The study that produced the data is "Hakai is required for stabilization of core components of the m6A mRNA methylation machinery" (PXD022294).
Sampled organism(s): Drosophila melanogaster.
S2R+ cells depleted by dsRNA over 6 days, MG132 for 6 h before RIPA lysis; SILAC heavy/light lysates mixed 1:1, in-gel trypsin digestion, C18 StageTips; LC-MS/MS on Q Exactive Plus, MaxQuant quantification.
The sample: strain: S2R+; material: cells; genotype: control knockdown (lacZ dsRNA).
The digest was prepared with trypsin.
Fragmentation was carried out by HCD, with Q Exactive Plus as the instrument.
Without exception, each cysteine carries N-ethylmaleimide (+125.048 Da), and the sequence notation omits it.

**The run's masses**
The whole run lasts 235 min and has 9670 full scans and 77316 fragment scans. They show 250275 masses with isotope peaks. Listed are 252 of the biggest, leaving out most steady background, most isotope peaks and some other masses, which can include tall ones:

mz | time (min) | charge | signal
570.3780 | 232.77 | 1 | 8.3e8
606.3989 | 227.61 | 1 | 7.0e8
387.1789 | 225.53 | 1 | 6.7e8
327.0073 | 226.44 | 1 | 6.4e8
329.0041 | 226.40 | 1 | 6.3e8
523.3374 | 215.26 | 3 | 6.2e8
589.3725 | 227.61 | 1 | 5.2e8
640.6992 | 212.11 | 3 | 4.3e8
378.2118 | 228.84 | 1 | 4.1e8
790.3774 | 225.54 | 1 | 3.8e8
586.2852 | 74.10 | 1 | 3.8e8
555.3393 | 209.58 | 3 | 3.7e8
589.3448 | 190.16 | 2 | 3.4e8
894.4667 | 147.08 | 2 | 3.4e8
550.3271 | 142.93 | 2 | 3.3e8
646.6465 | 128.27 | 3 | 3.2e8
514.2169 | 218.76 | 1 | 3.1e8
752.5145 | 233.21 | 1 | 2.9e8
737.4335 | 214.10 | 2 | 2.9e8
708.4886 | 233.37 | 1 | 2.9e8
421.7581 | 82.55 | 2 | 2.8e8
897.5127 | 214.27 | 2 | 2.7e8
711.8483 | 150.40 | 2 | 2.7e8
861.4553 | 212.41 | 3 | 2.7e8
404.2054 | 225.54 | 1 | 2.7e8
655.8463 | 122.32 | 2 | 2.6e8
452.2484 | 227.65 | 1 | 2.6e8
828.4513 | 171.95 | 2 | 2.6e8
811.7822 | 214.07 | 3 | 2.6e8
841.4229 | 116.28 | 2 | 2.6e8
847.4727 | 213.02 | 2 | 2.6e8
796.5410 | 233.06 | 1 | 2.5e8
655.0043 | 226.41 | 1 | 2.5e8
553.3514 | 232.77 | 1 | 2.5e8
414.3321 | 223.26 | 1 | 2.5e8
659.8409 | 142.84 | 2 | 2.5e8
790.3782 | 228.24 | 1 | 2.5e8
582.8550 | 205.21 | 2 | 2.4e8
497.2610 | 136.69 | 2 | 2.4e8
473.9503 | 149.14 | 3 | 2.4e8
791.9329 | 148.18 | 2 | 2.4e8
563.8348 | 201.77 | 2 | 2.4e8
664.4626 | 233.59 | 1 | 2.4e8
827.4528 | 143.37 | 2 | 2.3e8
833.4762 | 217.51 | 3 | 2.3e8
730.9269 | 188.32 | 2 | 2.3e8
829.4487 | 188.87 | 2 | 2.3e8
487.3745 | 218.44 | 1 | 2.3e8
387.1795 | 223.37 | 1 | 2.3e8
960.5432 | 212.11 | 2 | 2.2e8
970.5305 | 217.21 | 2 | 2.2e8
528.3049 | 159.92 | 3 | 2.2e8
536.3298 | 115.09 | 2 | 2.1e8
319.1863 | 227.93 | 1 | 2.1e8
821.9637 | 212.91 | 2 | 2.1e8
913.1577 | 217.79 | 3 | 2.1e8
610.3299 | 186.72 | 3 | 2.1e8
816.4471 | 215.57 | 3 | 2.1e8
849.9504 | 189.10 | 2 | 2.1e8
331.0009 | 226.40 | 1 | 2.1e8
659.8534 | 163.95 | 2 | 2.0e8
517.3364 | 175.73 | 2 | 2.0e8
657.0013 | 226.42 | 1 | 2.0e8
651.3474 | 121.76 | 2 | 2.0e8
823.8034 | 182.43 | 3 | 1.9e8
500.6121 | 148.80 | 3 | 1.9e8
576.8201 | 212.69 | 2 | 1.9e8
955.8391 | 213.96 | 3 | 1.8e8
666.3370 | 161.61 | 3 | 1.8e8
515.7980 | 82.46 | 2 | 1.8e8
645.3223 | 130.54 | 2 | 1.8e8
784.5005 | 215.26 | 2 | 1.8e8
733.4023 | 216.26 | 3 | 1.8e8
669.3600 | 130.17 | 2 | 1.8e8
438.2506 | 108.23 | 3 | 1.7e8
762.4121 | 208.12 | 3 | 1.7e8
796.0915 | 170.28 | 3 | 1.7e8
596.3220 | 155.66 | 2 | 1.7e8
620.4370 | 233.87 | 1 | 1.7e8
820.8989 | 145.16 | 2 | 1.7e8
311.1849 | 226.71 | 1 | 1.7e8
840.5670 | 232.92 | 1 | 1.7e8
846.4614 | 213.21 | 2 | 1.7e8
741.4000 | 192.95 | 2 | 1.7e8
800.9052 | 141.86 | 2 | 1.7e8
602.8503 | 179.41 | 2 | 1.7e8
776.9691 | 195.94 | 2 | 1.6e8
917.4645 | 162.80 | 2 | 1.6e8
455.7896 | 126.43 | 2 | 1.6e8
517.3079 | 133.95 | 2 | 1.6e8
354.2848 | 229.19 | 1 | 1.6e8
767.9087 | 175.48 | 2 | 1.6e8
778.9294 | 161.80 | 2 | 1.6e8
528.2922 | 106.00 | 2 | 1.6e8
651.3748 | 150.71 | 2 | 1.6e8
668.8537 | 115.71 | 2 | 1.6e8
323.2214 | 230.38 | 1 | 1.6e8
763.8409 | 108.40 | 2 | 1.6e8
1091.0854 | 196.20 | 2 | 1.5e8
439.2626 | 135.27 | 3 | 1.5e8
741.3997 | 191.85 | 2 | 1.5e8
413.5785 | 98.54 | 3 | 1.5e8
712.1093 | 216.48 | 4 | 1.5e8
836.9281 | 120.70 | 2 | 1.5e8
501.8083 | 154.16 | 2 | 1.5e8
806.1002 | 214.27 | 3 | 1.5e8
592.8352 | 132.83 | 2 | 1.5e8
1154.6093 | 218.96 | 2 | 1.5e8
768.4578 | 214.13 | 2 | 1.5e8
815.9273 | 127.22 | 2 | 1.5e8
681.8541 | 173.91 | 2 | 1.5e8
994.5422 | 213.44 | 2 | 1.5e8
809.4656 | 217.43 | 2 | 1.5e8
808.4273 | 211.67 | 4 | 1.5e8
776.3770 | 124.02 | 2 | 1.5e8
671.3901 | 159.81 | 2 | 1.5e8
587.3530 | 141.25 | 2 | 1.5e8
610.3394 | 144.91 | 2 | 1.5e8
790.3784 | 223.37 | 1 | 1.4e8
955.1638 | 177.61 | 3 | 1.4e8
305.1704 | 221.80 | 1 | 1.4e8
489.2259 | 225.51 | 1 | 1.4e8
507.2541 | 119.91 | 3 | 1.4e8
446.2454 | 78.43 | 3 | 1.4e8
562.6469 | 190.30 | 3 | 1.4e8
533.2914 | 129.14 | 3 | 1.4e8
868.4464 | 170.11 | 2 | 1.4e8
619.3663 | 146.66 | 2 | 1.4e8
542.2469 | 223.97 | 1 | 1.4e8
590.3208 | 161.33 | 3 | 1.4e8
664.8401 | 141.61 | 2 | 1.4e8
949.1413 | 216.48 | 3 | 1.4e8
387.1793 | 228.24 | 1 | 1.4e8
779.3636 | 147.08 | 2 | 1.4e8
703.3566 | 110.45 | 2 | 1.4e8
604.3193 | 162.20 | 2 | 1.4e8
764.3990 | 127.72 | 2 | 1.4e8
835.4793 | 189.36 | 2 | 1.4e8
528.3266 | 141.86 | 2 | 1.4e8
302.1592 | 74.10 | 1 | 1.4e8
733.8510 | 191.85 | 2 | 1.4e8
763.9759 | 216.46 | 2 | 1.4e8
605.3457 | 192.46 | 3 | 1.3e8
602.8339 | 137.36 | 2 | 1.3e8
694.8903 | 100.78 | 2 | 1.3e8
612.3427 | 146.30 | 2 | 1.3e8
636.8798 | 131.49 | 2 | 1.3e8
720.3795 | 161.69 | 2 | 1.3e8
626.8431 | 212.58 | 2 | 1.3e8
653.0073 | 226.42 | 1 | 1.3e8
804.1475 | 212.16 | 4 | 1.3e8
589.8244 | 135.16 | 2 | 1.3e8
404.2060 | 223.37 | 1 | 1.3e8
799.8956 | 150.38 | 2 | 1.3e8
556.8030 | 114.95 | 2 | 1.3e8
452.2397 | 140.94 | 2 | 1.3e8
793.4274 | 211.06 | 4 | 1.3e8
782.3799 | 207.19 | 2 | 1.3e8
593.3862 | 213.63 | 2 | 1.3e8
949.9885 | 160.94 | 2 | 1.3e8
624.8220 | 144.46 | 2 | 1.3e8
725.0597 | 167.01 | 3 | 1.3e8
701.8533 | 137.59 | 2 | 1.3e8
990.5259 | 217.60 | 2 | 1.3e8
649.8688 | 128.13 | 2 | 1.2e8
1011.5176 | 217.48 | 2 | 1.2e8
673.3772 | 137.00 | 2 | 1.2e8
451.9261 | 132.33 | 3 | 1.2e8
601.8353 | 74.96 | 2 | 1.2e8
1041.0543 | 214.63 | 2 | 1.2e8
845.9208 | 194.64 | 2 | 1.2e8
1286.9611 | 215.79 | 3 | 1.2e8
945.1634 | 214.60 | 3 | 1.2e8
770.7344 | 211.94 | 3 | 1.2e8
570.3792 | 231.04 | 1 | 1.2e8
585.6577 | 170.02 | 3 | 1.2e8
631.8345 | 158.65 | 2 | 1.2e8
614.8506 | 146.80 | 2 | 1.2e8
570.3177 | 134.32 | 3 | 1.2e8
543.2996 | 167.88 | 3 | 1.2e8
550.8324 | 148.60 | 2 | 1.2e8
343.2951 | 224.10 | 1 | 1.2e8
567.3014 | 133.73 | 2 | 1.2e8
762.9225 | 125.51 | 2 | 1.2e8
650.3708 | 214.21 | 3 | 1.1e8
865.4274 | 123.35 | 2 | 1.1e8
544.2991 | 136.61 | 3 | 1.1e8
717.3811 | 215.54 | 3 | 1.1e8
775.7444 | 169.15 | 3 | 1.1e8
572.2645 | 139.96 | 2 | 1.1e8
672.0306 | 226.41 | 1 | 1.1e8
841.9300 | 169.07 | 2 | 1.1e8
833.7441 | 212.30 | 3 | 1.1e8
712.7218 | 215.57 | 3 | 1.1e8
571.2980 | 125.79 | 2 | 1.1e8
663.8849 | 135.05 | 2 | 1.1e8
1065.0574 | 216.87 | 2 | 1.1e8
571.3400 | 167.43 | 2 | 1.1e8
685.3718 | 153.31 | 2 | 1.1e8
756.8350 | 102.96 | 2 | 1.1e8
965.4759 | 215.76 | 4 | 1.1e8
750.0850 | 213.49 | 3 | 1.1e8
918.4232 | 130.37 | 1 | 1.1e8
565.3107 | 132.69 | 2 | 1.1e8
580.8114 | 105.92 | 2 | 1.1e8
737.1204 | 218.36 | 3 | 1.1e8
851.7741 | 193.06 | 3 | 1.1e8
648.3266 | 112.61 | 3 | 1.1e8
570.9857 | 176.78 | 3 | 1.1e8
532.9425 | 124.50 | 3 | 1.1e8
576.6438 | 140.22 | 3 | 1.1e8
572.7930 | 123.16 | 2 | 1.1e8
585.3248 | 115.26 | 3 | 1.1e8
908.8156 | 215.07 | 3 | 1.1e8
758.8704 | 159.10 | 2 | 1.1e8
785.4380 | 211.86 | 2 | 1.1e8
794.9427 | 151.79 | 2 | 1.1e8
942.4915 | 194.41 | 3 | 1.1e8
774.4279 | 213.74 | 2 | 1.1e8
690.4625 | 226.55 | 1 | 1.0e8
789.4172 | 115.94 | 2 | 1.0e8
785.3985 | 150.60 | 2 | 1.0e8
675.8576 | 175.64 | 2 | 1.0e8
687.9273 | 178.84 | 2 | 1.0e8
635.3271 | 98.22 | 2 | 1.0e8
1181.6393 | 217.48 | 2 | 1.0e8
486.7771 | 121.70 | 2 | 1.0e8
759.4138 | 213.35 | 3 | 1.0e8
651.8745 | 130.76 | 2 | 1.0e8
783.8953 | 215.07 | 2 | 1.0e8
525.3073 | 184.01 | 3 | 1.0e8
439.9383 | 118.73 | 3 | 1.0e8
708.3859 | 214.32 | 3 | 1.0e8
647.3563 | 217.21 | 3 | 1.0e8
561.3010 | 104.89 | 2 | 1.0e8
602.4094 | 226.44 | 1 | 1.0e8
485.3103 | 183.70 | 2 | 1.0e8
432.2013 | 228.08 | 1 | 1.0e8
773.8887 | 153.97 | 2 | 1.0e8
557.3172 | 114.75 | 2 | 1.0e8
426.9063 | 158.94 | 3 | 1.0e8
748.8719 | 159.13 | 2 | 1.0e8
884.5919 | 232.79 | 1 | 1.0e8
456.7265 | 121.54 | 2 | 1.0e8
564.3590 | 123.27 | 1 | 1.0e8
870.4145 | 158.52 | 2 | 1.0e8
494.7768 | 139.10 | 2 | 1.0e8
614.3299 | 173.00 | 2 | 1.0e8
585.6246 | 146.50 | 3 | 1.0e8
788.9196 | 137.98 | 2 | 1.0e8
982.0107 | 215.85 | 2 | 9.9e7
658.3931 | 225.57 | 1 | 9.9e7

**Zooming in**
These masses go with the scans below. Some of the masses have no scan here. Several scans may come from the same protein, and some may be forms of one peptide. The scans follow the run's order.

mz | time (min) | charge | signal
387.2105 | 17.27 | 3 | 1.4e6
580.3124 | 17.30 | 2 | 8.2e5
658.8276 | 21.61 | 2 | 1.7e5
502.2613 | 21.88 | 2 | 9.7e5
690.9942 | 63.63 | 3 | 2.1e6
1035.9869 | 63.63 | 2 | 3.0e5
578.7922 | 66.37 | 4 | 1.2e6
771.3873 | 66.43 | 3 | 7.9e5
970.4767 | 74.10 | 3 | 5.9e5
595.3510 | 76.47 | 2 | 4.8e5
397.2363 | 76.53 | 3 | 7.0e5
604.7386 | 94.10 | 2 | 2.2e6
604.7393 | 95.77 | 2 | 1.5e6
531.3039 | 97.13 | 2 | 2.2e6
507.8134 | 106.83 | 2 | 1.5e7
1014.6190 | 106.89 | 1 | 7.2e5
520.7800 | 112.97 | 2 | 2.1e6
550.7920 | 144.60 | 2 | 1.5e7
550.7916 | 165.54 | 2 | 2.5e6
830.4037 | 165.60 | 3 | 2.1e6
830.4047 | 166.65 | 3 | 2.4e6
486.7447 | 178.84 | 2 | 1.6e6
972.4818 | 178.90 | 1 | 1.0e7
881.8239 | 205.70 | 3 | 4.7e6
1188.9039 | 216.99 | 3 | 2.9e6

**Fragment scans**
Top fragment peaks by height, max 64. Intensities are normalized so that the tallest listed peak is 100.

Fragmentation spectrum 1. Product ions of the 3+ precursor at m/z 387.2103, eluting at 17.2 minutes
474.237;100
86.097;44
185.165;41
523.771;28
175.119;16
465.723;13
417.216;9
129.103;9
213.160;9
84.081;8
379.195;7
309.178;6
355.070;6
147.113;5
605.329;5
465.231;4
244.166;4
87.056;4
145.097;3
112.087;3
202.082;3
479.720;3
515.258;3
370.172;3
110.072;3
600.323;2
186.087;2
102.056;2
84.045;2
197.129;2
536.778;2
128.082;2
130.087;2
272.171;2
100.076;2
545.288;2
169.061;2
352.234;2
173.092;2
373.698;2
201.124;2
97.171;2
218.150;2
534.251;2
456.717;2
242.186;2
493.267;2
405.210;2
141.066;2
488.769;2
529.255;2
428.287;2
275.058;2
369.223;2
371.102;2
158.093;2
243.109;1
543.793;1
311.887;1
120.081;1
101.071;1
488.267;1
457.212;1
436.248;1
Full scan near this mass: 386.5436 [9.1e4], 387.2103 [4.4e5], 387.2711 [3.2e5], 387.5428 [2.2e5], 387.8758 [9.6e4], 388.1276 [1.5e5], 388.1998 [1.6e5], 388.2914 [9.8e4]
Fragment matches:
84.05,Imm-E-H2O
86.10,Imm-L/I
87.06,Imm-N
102.06,Imm-E
112.09,Imm-R-NH3
158.09,y1-NH3
175.12,y1
185.17,a2
186.09,int. AN
202.08,int. NS
213.16,b2
309.18,y5++
373.70,y6++
417.22,y7++
465.23,y8-H2O++
465.72,y8-NH3++
474.24,y8++
515.26,y9-NH3++
523.77,y9++
600.32,y5-NH3
Candidate sequences:
  LVNSEANTRR - high

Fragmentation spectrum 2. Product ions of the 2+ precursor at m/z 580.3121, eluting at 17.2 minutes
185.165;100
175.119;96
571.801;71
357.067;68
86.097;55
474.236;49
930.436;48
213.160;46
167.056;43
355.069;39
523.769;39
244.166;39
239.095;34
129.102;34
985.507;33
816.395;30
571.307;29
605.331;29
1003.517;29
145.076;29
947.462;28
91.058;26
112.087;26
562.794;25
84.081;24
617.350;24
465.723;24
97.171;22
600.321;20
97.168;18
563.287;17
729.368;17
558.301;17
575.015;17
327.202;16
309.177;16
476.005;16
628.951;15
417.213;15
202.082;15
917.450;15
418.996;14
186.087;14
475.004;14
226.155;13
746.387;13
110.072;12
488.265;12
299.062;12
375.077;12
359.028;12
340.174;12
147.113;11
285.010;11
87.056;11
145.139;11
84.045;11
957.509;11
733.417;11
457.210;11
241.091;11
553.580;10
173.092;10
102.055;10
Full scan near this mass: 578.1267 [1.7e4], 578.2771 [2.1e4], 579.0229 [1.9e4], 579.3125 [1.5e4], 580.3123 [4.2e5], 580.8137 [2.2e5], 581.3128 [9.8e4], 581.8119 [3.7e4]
The same neutral mass as scan 1, at another charge and at about the same time. Shared peaks include that scan's b2, y1, y5++, y7++, y8++ and y9++.
Fragment matches:
84.05,Imm-E-H2O
86.10,Imm-L/I
87.06,Imm-N
102.06,Imm-E
112.09,Imm-R-NH3
175.12,y1
185.17,a2
186.09,int. AN
202.08,int. NS
213.16,b2
309.18,y5++
327.20,b3
417.21,y7++
465.72,y8-NH3++
474.24,y8++
523.77,y9++
571.31,prec-H2O++
571.80,prec-NH3++
600.32,y5-NH3
617.35,y5
729.37,y6-NH3
746.39,y6
816.40,y7-NH3
930.44,y8-NH3
947.46,y8
957.51,a9
985.51,b9
Candidate sequences:
  LVNSEANTRR - high

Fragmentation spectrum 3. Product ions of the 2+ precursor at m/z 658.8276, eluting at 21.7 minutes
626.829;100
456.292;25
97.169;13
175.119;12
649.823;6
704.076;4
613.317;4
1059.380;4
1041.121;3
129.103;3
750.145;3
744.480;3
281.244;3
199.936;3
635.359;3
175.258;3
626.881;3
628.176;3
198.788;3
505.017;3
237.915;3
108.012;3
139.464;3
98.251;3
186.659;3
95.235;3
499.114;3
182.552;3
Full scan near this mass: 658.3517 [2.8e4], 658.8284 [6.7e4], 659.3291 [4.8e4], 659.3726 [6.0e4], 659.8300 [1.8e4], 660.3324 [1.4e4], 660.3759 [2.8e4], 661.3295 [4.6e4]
Fragment matches: none
Candidate sequences: no confident match

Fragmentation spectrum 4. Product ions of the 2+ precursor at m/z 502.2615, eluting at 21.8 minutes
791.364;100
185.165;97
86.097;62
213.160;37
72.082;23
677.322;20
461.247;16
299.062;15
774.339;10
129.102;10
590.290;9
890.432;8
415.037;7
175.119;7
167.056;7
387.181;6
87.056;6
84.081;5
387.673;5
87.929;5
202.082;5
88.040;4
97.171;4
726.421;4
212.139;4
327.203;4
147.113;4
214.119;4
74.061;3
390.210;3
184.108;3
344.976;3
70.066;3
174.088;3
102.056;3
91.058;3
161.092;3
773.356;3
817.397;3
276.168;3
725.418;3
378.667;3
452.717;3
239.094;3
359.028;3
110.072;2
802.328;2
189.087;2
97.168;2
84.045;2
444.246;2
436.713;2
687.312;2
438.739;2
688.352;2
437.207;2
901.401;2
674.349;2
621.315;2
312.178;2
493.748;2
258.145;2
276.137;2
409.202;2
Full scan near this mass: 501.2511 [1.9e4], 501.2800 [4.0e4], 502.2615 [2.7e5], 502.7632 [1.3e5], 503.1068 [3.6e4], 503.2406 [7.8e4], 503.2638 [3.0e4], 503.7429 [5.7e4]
Compared with scan 2, the neutral mass is about 156.10 Da lighter. Shared peaks include scan 2's b2, b3 and y1. Shifted by that mass: scan 2's y5 to 461.25 (y4 here), y6 to 590.29 (y5 here), y8 to 791.36 (y7 here).
Fragment matches:
72.08,Imm-V
74.06,Imm-T
84.05,Imm-E-H2O
86.10,Imm-L/I
87.06,Imm-N
102.06,Imm-E
174.09,int. NS-CO
175.12,y1
185.17,a2
202.08,int. NS
213.16,b2
214.12,int. VN
276.17,y2
327.20,b3
387.18,y7-H2O++
387.67,y7-NH3++
390.21,y3
436.71,y8-H2O++
437.21,y8-NH3++
461.25,y4
493.75,prec-NH3++
590.29,y5
677.32,y6
773.36,y7-H2O
774.34,y7-NH3
791.36,y7
890.43,y8
Candidate sequences:
  LVNSEANTR - very high

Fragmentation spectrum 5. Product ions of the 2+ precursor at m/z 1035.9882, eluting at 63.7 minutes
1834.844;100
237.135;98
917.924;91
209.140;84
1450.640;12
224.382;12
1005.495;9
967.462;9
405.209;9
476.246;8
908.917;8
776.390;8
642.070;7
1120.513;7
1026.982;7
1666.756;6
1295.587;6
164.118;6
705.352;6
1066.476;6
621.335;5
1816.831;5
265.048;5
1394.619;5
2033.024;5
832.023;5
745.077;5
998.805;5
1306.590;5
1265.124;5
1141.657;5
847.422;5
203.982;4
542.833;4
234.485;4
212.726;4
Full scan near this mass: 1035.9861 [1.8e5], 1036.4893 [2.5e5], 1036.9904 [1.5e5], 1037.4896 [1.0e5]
Fragment matches:
209.14,a2
237.14,b2
405.21,y4
476.25,y5
621.34,b6
705.35,y8
776.39,y9
847.42,y10
908.92,y21-H2O++
917.92,y21++
967.46,y22++
1005.50,y12
1026.98,prec-H2O++
1066.48,b11
1120.51,y13
1295.59,b14
1306.59,y15
1450.64,y17
1666.76,b19
1816.83,y21-H2O
1834.84,y21
Candidate sequences:
  HVPSSLGSGEDSAAATGAASGNK - very high

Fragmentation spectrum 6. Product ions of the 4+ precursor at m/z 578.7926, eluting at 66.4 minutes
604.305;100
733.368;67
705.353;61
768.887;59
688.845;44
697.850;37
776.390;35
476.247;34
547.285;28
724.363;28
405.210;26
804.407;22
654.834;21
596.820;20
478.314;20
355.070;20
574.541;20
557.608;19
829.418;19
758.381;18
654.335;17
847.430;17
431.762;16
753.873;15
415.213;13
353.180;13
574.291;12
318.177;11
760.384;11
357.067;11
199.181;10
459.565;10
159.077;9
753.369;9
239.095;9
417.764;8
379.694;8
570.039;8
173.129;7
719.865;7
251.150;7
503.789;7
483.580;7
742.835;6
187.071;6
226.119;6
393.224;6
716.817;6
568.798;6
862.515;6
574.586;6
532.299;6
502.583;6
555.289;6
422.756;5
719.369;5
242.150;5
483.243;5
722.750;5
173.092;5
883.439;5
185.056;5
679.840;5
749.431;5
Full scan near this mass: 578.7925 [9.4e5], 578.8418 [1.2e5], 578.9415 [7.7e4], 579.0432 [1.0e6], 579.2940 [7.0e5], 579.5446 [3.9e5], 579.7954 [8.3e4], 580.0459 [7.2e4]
Against scan 5, the neutral mass is about 241.18 Da heavier. Recurring here: scan 5's y4, y5, y8, y9 and y10. Shifted by that mass: that scan's b2 to 478.31 (b4 here), b6 to 862.52 (b8 here).
Fragment matches:
159.08,int. SA
173.09,int. AT
187.07,int. GE
318.18,y3
353.18,y8++
379.69,y9-H2O++
405.21,y4
415.21,y10-H2O++
422.76,b8-H2O++
431.76,b8++
476.25,y5
478.31,b4
503.79,b10++
532.30,b11++
547.29,y6
574.29,prec-H2O++++
574.54,prec-NH3++++
596.82,b12++
604.31,y7
654.34,b13++
654.83,b13++ iso1
688.85,b14-H2O++
697.85,b14++
705.35,y8
716.82,y17-H2O++
724.36,b15-H2O++
733.37,b15++
749.43,b7
758.38,y9-H2O
768.89,b16++
776.39,y9
804.41,b17++
829.42,y10-H2O
847.43,y10
862.52,b8
883.44,b19++
Candidate sequences:
  LKHVPSSLGSGEDSAAATGAASGNK - very high

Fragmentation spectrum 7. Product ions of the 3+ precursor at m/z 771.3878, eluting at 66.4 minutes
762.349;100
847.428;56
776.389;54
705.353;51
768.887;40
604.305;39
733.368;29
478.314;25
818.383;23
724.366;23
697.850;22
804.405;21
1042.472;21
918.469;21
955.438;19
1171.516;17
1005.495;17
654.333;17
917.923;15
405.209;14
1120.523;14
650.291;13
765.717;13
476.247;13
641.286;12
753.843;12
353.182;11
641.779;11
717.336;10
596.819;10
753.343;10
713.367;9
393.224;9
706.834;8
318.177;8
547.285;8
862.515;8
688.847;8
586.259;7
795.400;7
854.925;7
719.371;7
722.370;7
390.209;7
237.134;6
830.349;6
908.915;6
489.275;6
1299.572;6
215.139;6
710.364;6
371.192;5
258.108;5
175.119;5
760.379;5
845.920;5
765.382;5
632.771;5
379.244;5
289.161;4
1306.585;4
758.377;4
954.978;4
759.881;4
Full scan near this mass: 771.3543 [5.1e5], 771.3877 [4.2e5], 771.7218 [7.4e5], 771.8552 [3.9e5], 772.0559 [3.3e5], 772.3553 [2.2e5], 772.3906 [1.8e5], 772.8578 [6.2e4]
Same neutral mass as scan 6, in a different charge state and at about the same time. Shared peaks include scan 6's y4, y5, y6, y7, y8, y8++, y9 and y10.
Fragment matches:
237.13,int. HV
318.18,y3
353.18,y8++
371.19,int. VPSS
379.24,b3
405.21,y4
476.25,y5
478.31,b4
547.29,y6
596.82,b12++
604.31,y7
654.33,b13++
688.85,b14-H2O++
697.85,b14++
705.35,y8
724.37,b15-H2O++
733.37,b15++
758.38,y9-H2O
759.88,b16-H2O++
760.38,b16-NH3++
765.38,prec-H2O+++
765.72,prec-NH3+++
768.89,b16++
776.39,y9
795.40,b17-H2O++
804.41,b17++
845.92,b18-H2O++
847.43,y10
854.93,b18++
862.52,b8
908.92,y21-H2O++
917.92,y21++
918.47,y11
1005.50,y12
1120.52,y13
1306.59,y15
Candidate sequences:
  LKHVPSSLGSGEDSAAATGAASGNK - very high

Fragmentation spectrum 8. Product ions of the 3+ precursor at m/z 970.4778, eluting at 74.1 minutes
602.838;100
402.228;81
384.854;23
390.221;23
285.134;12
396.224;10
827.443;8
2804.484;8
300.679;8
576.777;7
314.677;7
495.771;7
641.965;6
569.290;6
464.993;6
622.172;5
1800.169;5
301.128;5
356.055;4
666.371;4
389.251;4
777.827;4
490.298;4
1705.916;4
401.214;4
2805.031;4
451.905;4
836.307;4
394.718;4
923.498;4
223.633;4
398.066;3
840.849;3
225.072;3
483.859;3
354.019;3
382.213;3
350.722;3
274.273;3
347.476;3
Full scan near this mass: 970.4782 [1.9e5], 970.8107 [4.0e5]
Fragment matches: none
Candidate sequences: no confident match

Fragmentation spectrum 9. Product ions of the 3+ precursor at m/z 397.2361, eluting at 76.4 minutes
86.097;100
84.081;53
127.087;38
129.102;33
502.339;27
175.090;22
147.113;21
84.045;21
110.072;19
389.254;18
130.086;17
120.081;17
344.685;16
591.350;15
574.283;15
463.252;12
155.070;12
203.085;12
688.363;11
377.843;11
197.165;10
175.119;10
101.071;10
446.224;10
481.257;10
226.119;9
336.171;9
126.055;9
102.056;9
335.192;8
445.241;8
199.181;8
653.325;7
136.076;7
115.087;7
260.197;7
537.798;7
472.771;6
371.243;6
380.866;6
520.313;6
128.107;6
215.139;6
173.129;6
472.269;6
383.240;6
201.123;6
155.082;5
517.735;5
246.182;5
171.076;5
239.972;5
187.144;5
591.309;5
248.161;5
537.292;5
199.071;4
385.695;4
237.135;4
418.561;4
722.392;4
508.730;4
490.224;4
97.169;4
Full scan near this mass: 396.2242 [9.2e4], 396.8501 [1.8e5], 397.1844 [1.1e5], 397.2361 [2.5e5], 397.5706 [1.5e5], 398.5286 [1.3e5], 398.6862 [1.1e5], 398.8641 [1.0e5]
Fragment matches:
84.05,Imm-Q-NH3
84.08,Imm-K-NH3
86.10,Imm-L/I
101.07,Imm-Q
120.08,Imm-F
129.10,y1-H2O
130.09,y1-NH3
147.11,y1
248.16,y2
335.19,y3
336.17,y6-NH3++
344.69,y6++
371.24,b3-H2O
389.25,b3
445.24,y4-H2O
446.22,y4-NH3
463.25,y4
502.34,b4
574.28,y5-NH3
591.31,y5
688.36,y6
Candidate sequences:
  KFLLPQQSTK - very high

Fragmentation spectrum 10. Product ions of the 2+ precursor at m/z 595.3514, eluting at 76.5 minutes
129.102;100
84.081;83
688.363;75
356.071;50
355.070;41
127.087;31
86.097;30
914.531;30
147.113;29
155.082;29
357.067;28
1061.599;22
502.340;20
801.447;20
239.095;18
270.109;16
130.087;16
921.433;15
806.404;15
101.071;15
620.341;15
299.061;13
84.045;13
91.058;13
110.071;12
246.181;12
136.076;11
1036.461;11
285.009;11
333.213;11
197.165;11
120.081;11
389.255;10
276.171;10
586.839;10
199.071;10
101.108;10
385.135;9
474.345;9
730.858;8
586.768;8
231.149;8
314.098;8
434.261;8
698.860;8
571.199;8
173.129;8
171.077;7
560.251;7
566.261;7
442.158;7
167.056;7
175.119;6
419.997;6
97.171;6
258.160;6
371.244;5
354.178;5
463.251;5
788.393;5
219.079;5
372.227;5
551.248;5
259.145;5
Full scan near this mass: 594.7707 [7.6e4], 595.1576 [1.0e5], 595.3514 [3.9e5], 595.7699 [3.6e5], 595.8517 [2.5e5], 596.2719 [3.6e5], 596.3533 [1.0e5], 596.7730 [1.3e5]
The same neutral mass as scan 9, in a different charge state and at about the same time. The peaks in common include scan 9's b3, b4, y1, y4 and y6.
Fragment matches:
84.05,Imm-Q-NH3
84.08,Imm-K-NH3
86.10,Imm-L/I
101.07,Imm-Q
101.11,a1
120.08,Imm-F
129.10,y1-H2O
130.09,y1-NH3
147.11,y1
258.16,b2-H2O
259.15,b2-NH3
276.17,b2
354.18,int. PQQ
371.24,b3-H2O
372.23,b3-NH3
389.26,b3
463.25,y4
474.35,a4
502.34,b4
586.84,prec-NH3++
688.36,y6
801.45,y7
914.53,y8
1061.60,y9
Candidate sequences:
  KFLLPQQSTK - very high

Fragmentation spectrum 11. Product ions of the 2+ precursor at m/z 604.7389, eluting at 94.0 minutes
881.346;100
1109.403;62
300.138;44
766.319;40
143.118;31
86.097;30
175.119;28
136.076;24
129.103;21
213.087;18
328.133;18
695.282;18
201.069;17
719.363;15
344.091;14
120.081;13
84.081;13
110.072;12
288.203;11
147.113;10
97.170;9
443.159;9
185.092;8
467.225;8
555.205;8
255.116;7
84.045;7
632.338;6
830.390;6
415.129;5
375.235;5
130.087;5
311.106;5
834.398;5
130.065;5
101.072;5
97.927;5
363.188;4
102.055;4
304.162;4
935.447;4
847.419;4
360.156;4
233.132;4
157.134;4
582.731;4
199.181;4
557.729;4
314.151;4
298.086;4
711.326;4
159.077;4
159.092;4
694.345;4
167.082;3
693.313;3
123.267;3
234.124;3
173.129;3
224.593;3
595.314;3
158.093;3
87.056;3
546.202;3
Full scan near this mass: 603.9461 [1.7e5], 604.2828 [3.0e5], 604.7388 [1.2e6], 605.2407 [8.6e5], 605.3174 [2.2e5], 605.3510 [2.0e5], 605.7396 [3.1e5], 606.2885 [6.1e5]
Fragment matches:
84.05,Imm-E-H2O
102.06,Imm-E
136.08,Imm-Y
158.09,y1-NH3
175.12,y1
300.14,a2
304.16,y2
328.13,b2
344.09,int. CD
415.13,int. CDA
443.16,b3
467.23,y3
546.20,y7-H2O++
555.21,y7++
695.28,y4
766.32,y5
881.35,y6
1109.40,y7
Candidate sequences:
  VCDACYER - very high

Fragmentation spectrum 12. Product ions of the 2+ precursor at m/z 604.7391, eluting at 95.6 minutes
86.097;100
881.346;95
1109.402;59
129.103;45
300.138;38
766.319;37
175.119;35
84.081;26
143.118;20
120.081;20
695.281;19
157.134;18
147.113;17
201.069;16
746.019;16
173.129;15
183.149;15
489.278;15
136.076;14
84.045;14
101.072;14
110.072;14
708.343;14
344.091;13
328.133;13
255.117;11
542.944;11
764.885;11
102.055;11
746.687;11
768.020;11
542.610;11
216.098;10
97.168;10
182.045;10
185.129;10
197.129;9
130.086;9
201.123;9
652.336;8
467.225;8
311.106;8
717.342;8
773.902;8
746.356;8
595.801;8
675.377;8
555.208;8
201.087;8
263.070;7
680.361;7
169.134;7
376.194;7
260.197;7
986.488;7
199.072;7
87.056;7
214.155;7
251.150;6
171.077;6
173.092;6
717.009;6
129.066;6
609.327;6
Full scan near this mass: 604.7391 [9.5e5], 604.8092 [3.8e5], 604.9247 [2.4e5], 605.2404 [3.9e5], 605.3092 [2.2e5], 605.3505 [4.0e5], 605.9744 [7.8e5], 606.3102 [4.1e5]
The same precursor as scan 11, but 2 min later. The peaks in common include scan 11's b2, y1, y3, y4, y5, y6, y7 and y7++.
Fragment matches:
84.05,Imm-E-H2O
102.06,Imm-E
136.08,Imm-Y
175.12,y1
300.14,a2
328.13,b2
467.23,y3
555.21,y7++
695.28,y4
766.32,y5
881.35,y6
1109.40,y7
Candidate sequences:
  VCDACYER - very high

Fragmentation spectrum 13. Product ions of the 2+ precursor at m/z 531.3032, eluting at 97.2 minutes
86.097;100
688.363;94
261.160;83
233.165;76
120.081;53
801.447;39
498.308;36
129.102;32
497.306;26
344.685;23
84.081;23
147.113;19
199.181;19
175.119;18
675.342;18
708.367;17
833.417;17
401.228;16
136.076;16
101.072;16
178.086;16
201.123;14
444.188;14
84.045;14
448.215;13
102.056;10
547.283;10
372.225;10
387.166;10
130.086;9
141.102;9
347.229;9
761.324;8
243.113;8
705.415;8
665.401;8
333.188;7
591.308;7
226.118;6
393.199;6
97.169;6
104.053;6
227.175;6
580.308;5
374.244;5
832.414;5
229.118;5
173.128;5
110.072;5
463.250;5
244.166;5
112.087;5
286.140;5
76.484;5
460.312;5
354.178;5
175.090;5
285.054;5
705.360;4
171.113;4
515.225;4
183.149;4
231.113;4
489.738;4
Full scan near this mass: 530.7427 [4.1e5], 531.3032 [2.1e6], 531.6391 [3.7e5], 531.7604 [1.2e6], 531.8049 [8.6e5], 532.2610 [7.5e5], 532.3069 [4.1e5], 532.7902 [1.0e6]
Relative to scan 9, this peptide measures about 128.09 Da lighter. Recurring here: scan 9's y1, y4, y5, y6 and y6++. Shifted by that mass: that scan's b3 to 261.16 (b2 here), b4 to 374.24 (b3 here).
Fragment matches:
84.05,Imm-Q-NH3
84.08,Imm-K-NH3
86.10,Imm-L/I
101.07,Imm-Q
120.08,Imm-F
129.10,y1-H2O
130.09,y1-NH3
147.11,y1
199.18,int. LL-CO
226.12,int. PQ
227.18,int. LL
233.17,a2
261.16,b2
344.69,y6++
354.18,int. PQQ
374.24,b3
401.23,y7++
463.25,y4
591.31,y5
688.36,y6
801.45,y7
Candidate sequences:
  FLLPQQSTK - moderate

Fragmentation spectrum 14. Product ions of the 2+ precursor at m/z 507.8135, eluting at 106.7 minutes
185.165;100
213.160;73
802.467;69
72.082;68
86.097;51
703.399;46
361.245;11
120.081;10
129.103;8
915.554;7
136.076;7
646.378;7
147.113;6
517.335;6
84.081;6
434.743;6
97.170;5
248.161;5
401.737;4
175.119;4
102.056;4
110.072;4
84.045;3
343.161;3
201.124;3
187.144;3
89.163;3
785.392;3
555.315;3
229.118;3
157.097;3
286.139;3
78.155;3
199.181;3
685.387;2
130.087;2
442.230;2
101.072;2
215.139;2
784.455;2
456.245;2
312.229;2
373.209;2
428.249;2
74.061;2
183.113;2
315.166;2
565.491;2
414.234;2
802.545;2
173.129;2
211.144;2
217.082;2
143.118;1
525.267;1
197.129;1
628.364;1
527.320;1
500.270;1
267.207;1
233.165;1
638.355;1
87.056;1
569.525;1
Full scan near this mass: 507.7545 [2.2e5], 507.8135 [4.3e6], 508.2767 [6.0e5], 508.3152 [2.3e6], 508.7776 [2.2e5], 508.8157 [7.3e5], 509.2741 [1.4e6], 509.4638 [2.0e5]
Fragment matches:
72.08,Imm-V
74.06,Imm-T
84.05,Imm-E-H2O
84.08,Imm-K-NH3
86.10,Imm-L/I
102.06,Imm-E
129.10,y1-H2O
130.09,y1-NH3
147.11,y1
157.10,int. VG
185.17,a2
187.14,int. LT-CO
197.13,int. LT-H2O
213.16,b2
215.14,int. LT
248.16,y2
286.14,int. VGE
312.23,b3
343.16,int. VGEG
361.25,y3
401.74,y8++
517.34,y5
527.32,a6
555.32,b6
628.36,y6-H2O
646.38,y6
685.39,y7-H2O
703.40,y7
784.46,y8-H2O
802.47,y8
915.55,y9
Candidate sequences:
  VLVGEGVLTK - very high

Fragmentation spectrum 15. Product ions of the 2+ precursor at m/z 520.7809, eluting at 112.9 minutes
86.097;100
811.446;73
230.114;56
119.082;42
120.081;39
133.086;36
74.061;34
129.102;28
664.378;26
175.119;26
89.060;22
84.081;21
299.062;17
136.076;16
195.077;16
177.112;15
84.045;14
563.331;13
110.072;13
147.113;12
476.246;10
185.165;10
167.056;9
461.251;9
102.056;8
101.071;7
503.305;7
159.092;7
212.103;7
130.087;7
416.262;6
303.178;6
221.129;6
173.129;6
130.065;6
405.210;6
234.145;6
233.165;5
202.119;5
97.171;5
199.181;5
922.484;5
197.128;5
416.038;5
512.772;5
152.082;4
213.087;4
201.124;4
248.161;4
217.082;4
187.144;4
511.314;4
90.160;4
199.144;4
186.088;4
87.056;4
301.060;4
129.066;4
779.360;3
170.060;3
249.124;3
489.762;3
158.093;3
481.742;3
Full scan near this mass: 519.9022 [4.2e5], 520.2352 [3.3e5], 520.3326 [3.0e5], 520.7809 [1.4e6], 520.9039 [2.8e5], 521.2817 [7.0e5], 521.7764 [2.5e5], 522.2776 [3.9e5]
Fragment matches:
74.06,a1
84.05,Imm-Q-NH3
86.10,Imm-L/I
101.07,Imm-Q
120.08,Imm-F
158.09,y1-NH3
175.12,y1
202.12,a2
212.10,b2-H2O
213.09,b2-NH3
221.13,int. FT-CO
230.11,b2
249.12,int. FT
303.18,y2
416.26,y3
461.25,y7-H2O++
563.33,y4
664.38,y5
811.45,y6
922.48,y7-NH3
Candidate sequences:
  TQFTFIQR - very high

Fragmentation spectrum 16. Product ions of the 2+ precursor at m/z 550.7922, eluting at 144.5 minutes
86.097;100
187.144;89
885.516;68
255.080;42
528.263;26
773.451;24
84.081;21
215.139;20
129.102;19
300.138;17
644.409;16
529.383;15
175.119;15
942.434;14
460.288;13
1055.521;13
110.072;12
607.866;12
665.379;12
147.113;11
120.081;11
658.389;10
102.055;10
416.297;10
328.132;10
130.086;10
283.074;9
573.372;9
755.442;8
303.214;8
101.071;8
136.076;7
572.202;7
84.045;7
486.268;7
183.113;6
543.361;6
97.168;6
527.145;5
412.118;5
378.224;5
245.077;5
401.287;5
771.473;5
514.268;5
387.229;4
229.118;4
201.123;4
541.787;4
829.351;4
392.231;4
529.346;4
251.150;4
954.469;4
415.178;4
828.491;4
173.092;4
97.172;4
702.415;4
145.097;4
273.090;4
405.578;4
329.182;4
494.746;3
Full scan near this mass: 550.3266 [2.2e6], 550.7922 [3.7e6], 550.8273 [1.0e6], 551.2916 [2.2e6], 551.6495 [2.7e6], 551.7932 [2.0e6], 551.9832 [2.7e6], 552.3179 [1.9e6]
Fragment matches:
84.05,Imm-E-H2O
84.08,Imm-K-NH3
86.10,Imm-L/I
102.06,Imm-E
129.10,y1-H2O
130.09,y1-NH3
147.11,y1
300.14,a2
303.21,y2
328.13,b2
378.22,y6-H2O++
387.23,y6++
416.30,y3
529.38,y4
541.79,prec-H2O++
572.20,b4
644.41,y5
755.44,y6-H2O
773.45,y6
954.47,b7
Candidate sequences:
  CVEDLLRK - very high
Another precursor seems to contribute: TLGGLEIQLR, 2+, precursor 550.33. Ions: y1 175.12, b2 215.14, b4 329.18, y4 529.35, y5 658.39, y6 771.47, y7 828.49, y8 885.52

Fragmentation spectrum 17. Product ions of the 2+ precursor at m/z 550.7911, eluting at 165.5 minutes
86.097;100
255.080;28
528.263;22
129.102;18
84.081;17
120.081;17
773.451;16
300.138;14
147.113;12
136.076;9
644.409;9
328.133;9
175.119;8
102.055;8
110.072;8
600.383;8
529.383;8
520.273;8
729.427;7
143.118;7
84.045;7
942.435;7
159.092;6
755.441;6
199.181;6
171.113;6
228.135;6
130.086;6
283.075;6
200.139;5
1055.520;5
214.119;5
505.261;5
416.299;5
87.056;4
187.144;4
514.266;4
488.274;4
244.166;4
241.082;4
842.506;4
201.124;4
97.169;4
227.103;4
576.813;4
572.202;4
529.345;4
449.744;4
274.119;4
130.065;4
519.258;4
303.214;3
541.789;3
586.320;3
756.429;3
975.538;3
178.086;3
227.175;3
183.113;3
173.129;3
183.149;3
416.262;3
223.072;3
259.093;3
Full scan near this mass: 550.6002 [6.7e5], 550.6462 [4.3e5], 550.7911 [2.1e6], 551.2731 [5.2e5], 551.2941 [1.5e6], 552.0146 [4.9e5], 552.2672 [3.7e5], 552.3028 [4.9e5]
The same precursor as scan 16, but 21 min later. The peaks in common include scan 16's b2, b4, y1, y2, y3, y4, y5 and y6.
Fragment matches:
84.05,Imm-E-H2O
84.08,Imm-K-NH3
86.10,Imm-L/I
102.06,Imm-E
129.10,y1-H2O
130.09,y1-NH3
147.11,y1
300.14,a2
303.21,y2
328.13,b2
416.30,y3
529.38,y4
541.79,prec-H2O++
572.20,b4
644.41,y5
755.44,y6-H2O
756.43,y6-NH3
773.45,y6
Candidate sequences:
  CVEDLLRK - very high

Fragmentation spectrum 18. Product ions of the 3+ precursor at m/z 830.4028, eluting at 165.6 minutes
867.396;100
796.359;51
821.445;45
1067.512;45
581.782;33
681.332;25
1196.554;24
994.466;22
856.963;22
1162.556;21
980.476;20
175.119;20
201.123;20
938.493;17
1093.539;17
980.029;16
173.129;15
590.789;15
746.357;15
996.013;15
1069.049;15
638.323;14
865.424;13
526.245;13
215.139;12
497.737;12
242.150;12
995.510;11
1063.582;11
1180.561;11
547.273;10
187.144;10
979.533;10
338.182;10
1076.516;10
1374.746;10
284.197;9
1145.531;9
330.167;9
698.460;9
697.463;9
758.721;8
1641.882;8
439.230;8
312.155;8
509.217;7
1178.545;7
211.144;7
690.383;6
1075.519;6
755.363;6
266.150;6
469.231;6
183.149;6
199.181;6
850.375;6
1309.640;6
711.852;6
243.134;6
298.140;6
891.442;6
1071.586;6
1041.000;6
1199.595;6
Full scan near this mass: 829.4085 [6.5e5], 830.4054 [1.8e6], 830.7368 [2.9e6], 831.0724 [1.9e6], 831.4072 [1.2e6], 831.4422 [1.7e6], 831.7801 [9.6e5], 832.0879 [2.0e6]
Fragment matches:
173.13,int. SL-CO
175.12,y1
183.15,int. PL-CO
201.12,int. SL
211.14,int. PL
215.14,int. LE-CO
243.13,int. LE
312.16,b5++
330.17,int. SLE
338.18,y2
439.23,y3
469.23,int. PLEE
497.74,b8++
509.22,b4-NH3
526.25,b4
547.27,b9++
581.78,b10-H2O++
590.79,b10++
638.32,b11-H2O++
681.33,y5
711.85,b12++
746.36,b13-H2O++
755.36,b13++
796.36,y6
850.38,y7-NH3
865.42,b7
867.40,y7
980.48,y8
994.47,b8
1067.51,y9
1075.52,b9-H2O
1076.52,b19++
1093.54,b9
1162.56,b10-H2O
1178.55,y10-H2O
1180.56,b10
1196.55,y10
1309.64,y11
Candidate sequences:
  QHIM(+15.99)PLEEVSLESIADNQTYR - very high

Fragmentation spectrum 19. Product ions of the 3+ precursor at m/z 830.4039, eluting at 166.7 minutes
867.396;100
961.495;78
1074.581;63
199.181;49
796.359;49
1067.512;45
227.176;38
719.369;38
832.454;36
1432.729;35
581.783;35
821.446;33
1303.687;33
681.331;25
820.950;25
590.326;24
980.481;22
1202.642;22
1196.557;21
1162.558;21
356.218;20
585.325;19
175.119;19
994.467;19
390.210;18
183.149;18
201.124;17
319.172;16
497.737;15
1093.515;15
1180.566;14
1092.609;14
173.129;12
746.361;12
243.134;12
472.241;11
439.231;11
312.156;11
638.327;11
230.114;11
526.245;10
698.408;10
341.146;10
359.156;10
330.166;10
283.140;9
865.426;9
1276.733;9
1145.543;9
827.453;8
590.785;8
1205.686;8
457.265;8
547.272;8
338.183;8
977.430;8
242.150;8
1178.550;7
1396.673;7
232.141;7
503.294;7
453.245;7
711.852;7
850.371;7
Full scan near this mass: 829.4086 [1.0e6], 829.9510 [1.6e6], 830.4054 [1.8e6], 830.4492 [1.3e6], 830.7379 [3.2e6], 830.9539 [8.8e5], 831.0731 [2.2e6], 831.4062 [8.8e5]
Same precursor as scan 18. Recurring here: that scan's y2, y3, y5, y6, y7, y8, y9 and y10.
Fragment matches:
173.13,int. SL-CO
175.12,y1
201.12,int. SL
230.11,int. QT
243.13,int. LE
312.16,b5++
330.17,int. SLE
338.18,y2
439.23,y3
497.74,b8++
526.25,b4
547.27,b9++
581.78,b10-H2O++
590.79,b10++
638.33,b11-H2O++
681.33,y5
711.85,b12++
746.36,b13-H2O++
796.36,y6
850.37,y7-NH3
865.43,b7
867.40,y7
980.48,y8
994.47,b8
1067.51,y9
1162.56,b10-H2O
1178.55,y10-H2O
1180.57,b10
1196.56,y10
1396.67,y12
Candidate sequences:
  QHIM(+15.99)PLEEVSLESIADNQTYR - very high
Another precursor seems to contribute: GPQVALGNALTVVYQK, 2+, precursor 829.47. Ions: b3 283.14, b5 453.25, y10 1092.61, y11 1205.69, y12 1276.73

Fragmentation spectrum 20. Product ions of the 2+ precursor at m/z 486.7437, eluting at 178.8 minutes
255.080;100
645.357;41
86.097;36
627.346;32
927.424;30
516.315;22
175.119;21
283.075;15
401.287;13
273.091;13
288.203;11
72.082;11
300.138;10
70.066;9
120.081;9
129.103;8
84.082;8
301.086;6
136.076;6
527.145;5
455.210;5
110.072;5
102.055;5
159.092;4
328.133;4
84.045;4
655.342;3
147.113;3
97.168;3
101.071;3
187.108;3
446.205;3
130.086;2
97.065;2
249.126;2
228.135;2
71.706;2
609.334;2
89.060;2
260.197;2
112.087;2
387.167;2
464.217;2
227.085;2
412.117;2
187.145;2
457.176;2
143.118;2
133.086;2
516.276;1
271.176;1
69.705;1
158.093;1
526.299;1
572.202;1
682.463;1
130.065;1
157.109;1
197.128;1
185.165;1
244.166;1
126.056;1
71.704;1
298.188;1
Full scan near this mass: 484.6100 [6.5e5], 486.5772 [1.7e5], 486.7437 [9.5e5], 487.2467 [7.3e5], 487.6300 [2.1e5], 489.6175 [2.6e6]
Relative to scan 17, the neutral mass is about 128.09 Da lighter. Shared peaks include that scan's b2 and b4. Moved by the same mass: that scan's y2 to 175.12 (y1 here), y3 to 288.20 (y2 here), y4 to 401.29 (y3 here), y5 to 516.32 (y4 here), y6 to 645.36 (y5 here).
Fragment matches:
72.08,Imm-V
84.05,Imm-E-H2O
86.10,Imm-L/I
102.06,Imm-E
112.09,Imm-R-NH3
157.11,y1-H2O
158.09,y1-NH3
175.12,y1
271.18,y2-NH3
288.20,y2
300.14,a2
328.13,b2
401.29,y3
457.18,b3
516.32,y4
572.20,b4
627.35,y5-H2O
645.36,y5
Candidate sequences:
  CVEDLLR - very high

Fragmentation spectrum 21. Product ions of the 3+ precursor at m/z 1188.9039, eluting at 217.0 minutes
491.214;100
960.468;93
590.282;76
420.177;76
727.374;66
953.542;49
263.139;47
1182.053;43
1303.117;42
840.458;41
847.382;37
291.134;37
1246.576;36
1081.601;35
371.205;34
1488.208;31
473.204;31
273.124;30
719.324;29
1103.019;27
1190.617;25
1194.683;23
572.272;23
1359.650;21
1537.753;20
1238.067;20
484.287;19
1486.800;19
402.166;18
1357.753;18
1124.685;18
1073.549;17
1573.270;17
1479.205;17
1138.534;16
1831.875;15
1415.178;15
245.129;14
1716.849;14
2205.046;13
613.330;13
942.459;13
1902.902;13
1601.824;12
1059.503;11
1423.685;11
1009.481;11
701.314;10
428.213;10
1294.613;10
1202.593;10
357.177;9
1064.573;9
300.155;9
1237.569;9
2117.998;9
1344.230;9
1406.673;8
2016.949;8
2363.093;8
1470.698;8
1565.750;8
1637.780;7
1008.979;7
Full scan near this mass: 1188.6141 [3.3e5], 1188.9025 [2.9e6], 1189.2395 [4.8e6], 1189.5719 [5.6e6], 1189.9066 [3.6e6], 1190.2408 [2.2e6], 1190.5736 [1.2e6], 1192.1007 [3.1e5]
Fragment matches:
371.21,y7++
1138.53,y21++
1359.65,y25++
1406.67,y13-NH3
1423.69,y13
1565.75,b29-H2O++
Candidate sequences:
  AAHVEEPIVVPM(+15.99)DTGHLEAEHEM(+15.99)APTPRAAGNR - low

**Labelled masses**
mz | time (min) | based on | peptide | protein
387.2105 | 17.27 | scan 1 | LVNSEANTRR | rush
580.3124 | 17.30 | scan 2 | LVNSEANTRR | rush
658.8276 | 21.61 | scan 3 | unassigned | -
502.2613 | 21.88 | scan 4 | LVNSEANTR | rush
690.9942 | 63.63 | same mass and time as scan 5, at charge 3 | HVPSSLGSGEDSAAATGAASGNK | rush
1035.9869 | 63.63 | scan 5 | HVPSSLGSGEDSAAATGAASGNK | rush
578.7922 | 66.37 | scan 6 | LKHVPSSLGSGEDSAAATGAASGNK | rush
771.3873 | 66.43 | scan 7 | LKHVPSSLGSGEDSAAATGAASGNK | rush
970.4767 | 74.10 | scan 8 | unassigned | -
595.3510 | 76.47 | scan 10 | KFLLPQQSTK | rush
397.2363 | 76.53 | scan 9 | KFLLPQQSTK | rush
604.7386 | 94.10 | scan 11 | VCDACYER | rush
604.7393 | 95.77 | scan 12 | VCDACYER | rush
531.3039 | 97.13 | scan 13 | FLLPQQSTK (uncertain) | rush, if the peptide is right
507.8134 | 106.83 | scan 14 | VLVGEGVLTK | rush
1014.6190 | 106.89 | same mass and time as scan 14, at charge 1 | VLVGEGVLTK | rush
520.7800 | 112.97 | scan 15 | TQFTFIQR | rush
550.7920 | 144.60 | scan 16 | CVEDLLRK | rush
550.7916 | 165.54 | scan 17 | CVEDLLRK | rush
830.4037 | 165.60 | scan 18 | QHIM(+15.99)PLEEVSLESIADNQTYR | rush
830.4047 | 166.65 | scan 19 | QHIM(+15.99)PLEEVSLESIADNQTYR | rush
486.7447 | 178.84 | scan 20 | CVEDLLR | rush
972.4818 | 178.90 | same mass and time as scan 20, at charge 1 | CVEDLLR | rush
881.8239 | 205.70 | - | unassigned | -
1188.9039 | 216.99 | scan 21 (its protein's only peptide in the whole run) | AAHVEEPIVVPM(+15.99)DTGHLEAEHEM(+15.99)APTPRAAGNR (only a guess) | msl-3, if the peptide is right (rests on one peptide)

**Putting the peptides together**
- Scans 1, 2, 4, 5, 6, 7, 9, 10, 11, 12, 14, 15, 16, 17, 18, 19 and 20: 11 peptides of Pleckstrin homology domain-containing family F member 1 homolog (rush, O76902). These scans cover residues 5-14, 35-44, 77-97, 129-136, 164-171, 190-199 and 203-235 of its 316 residues. Scan 13 may belong here too.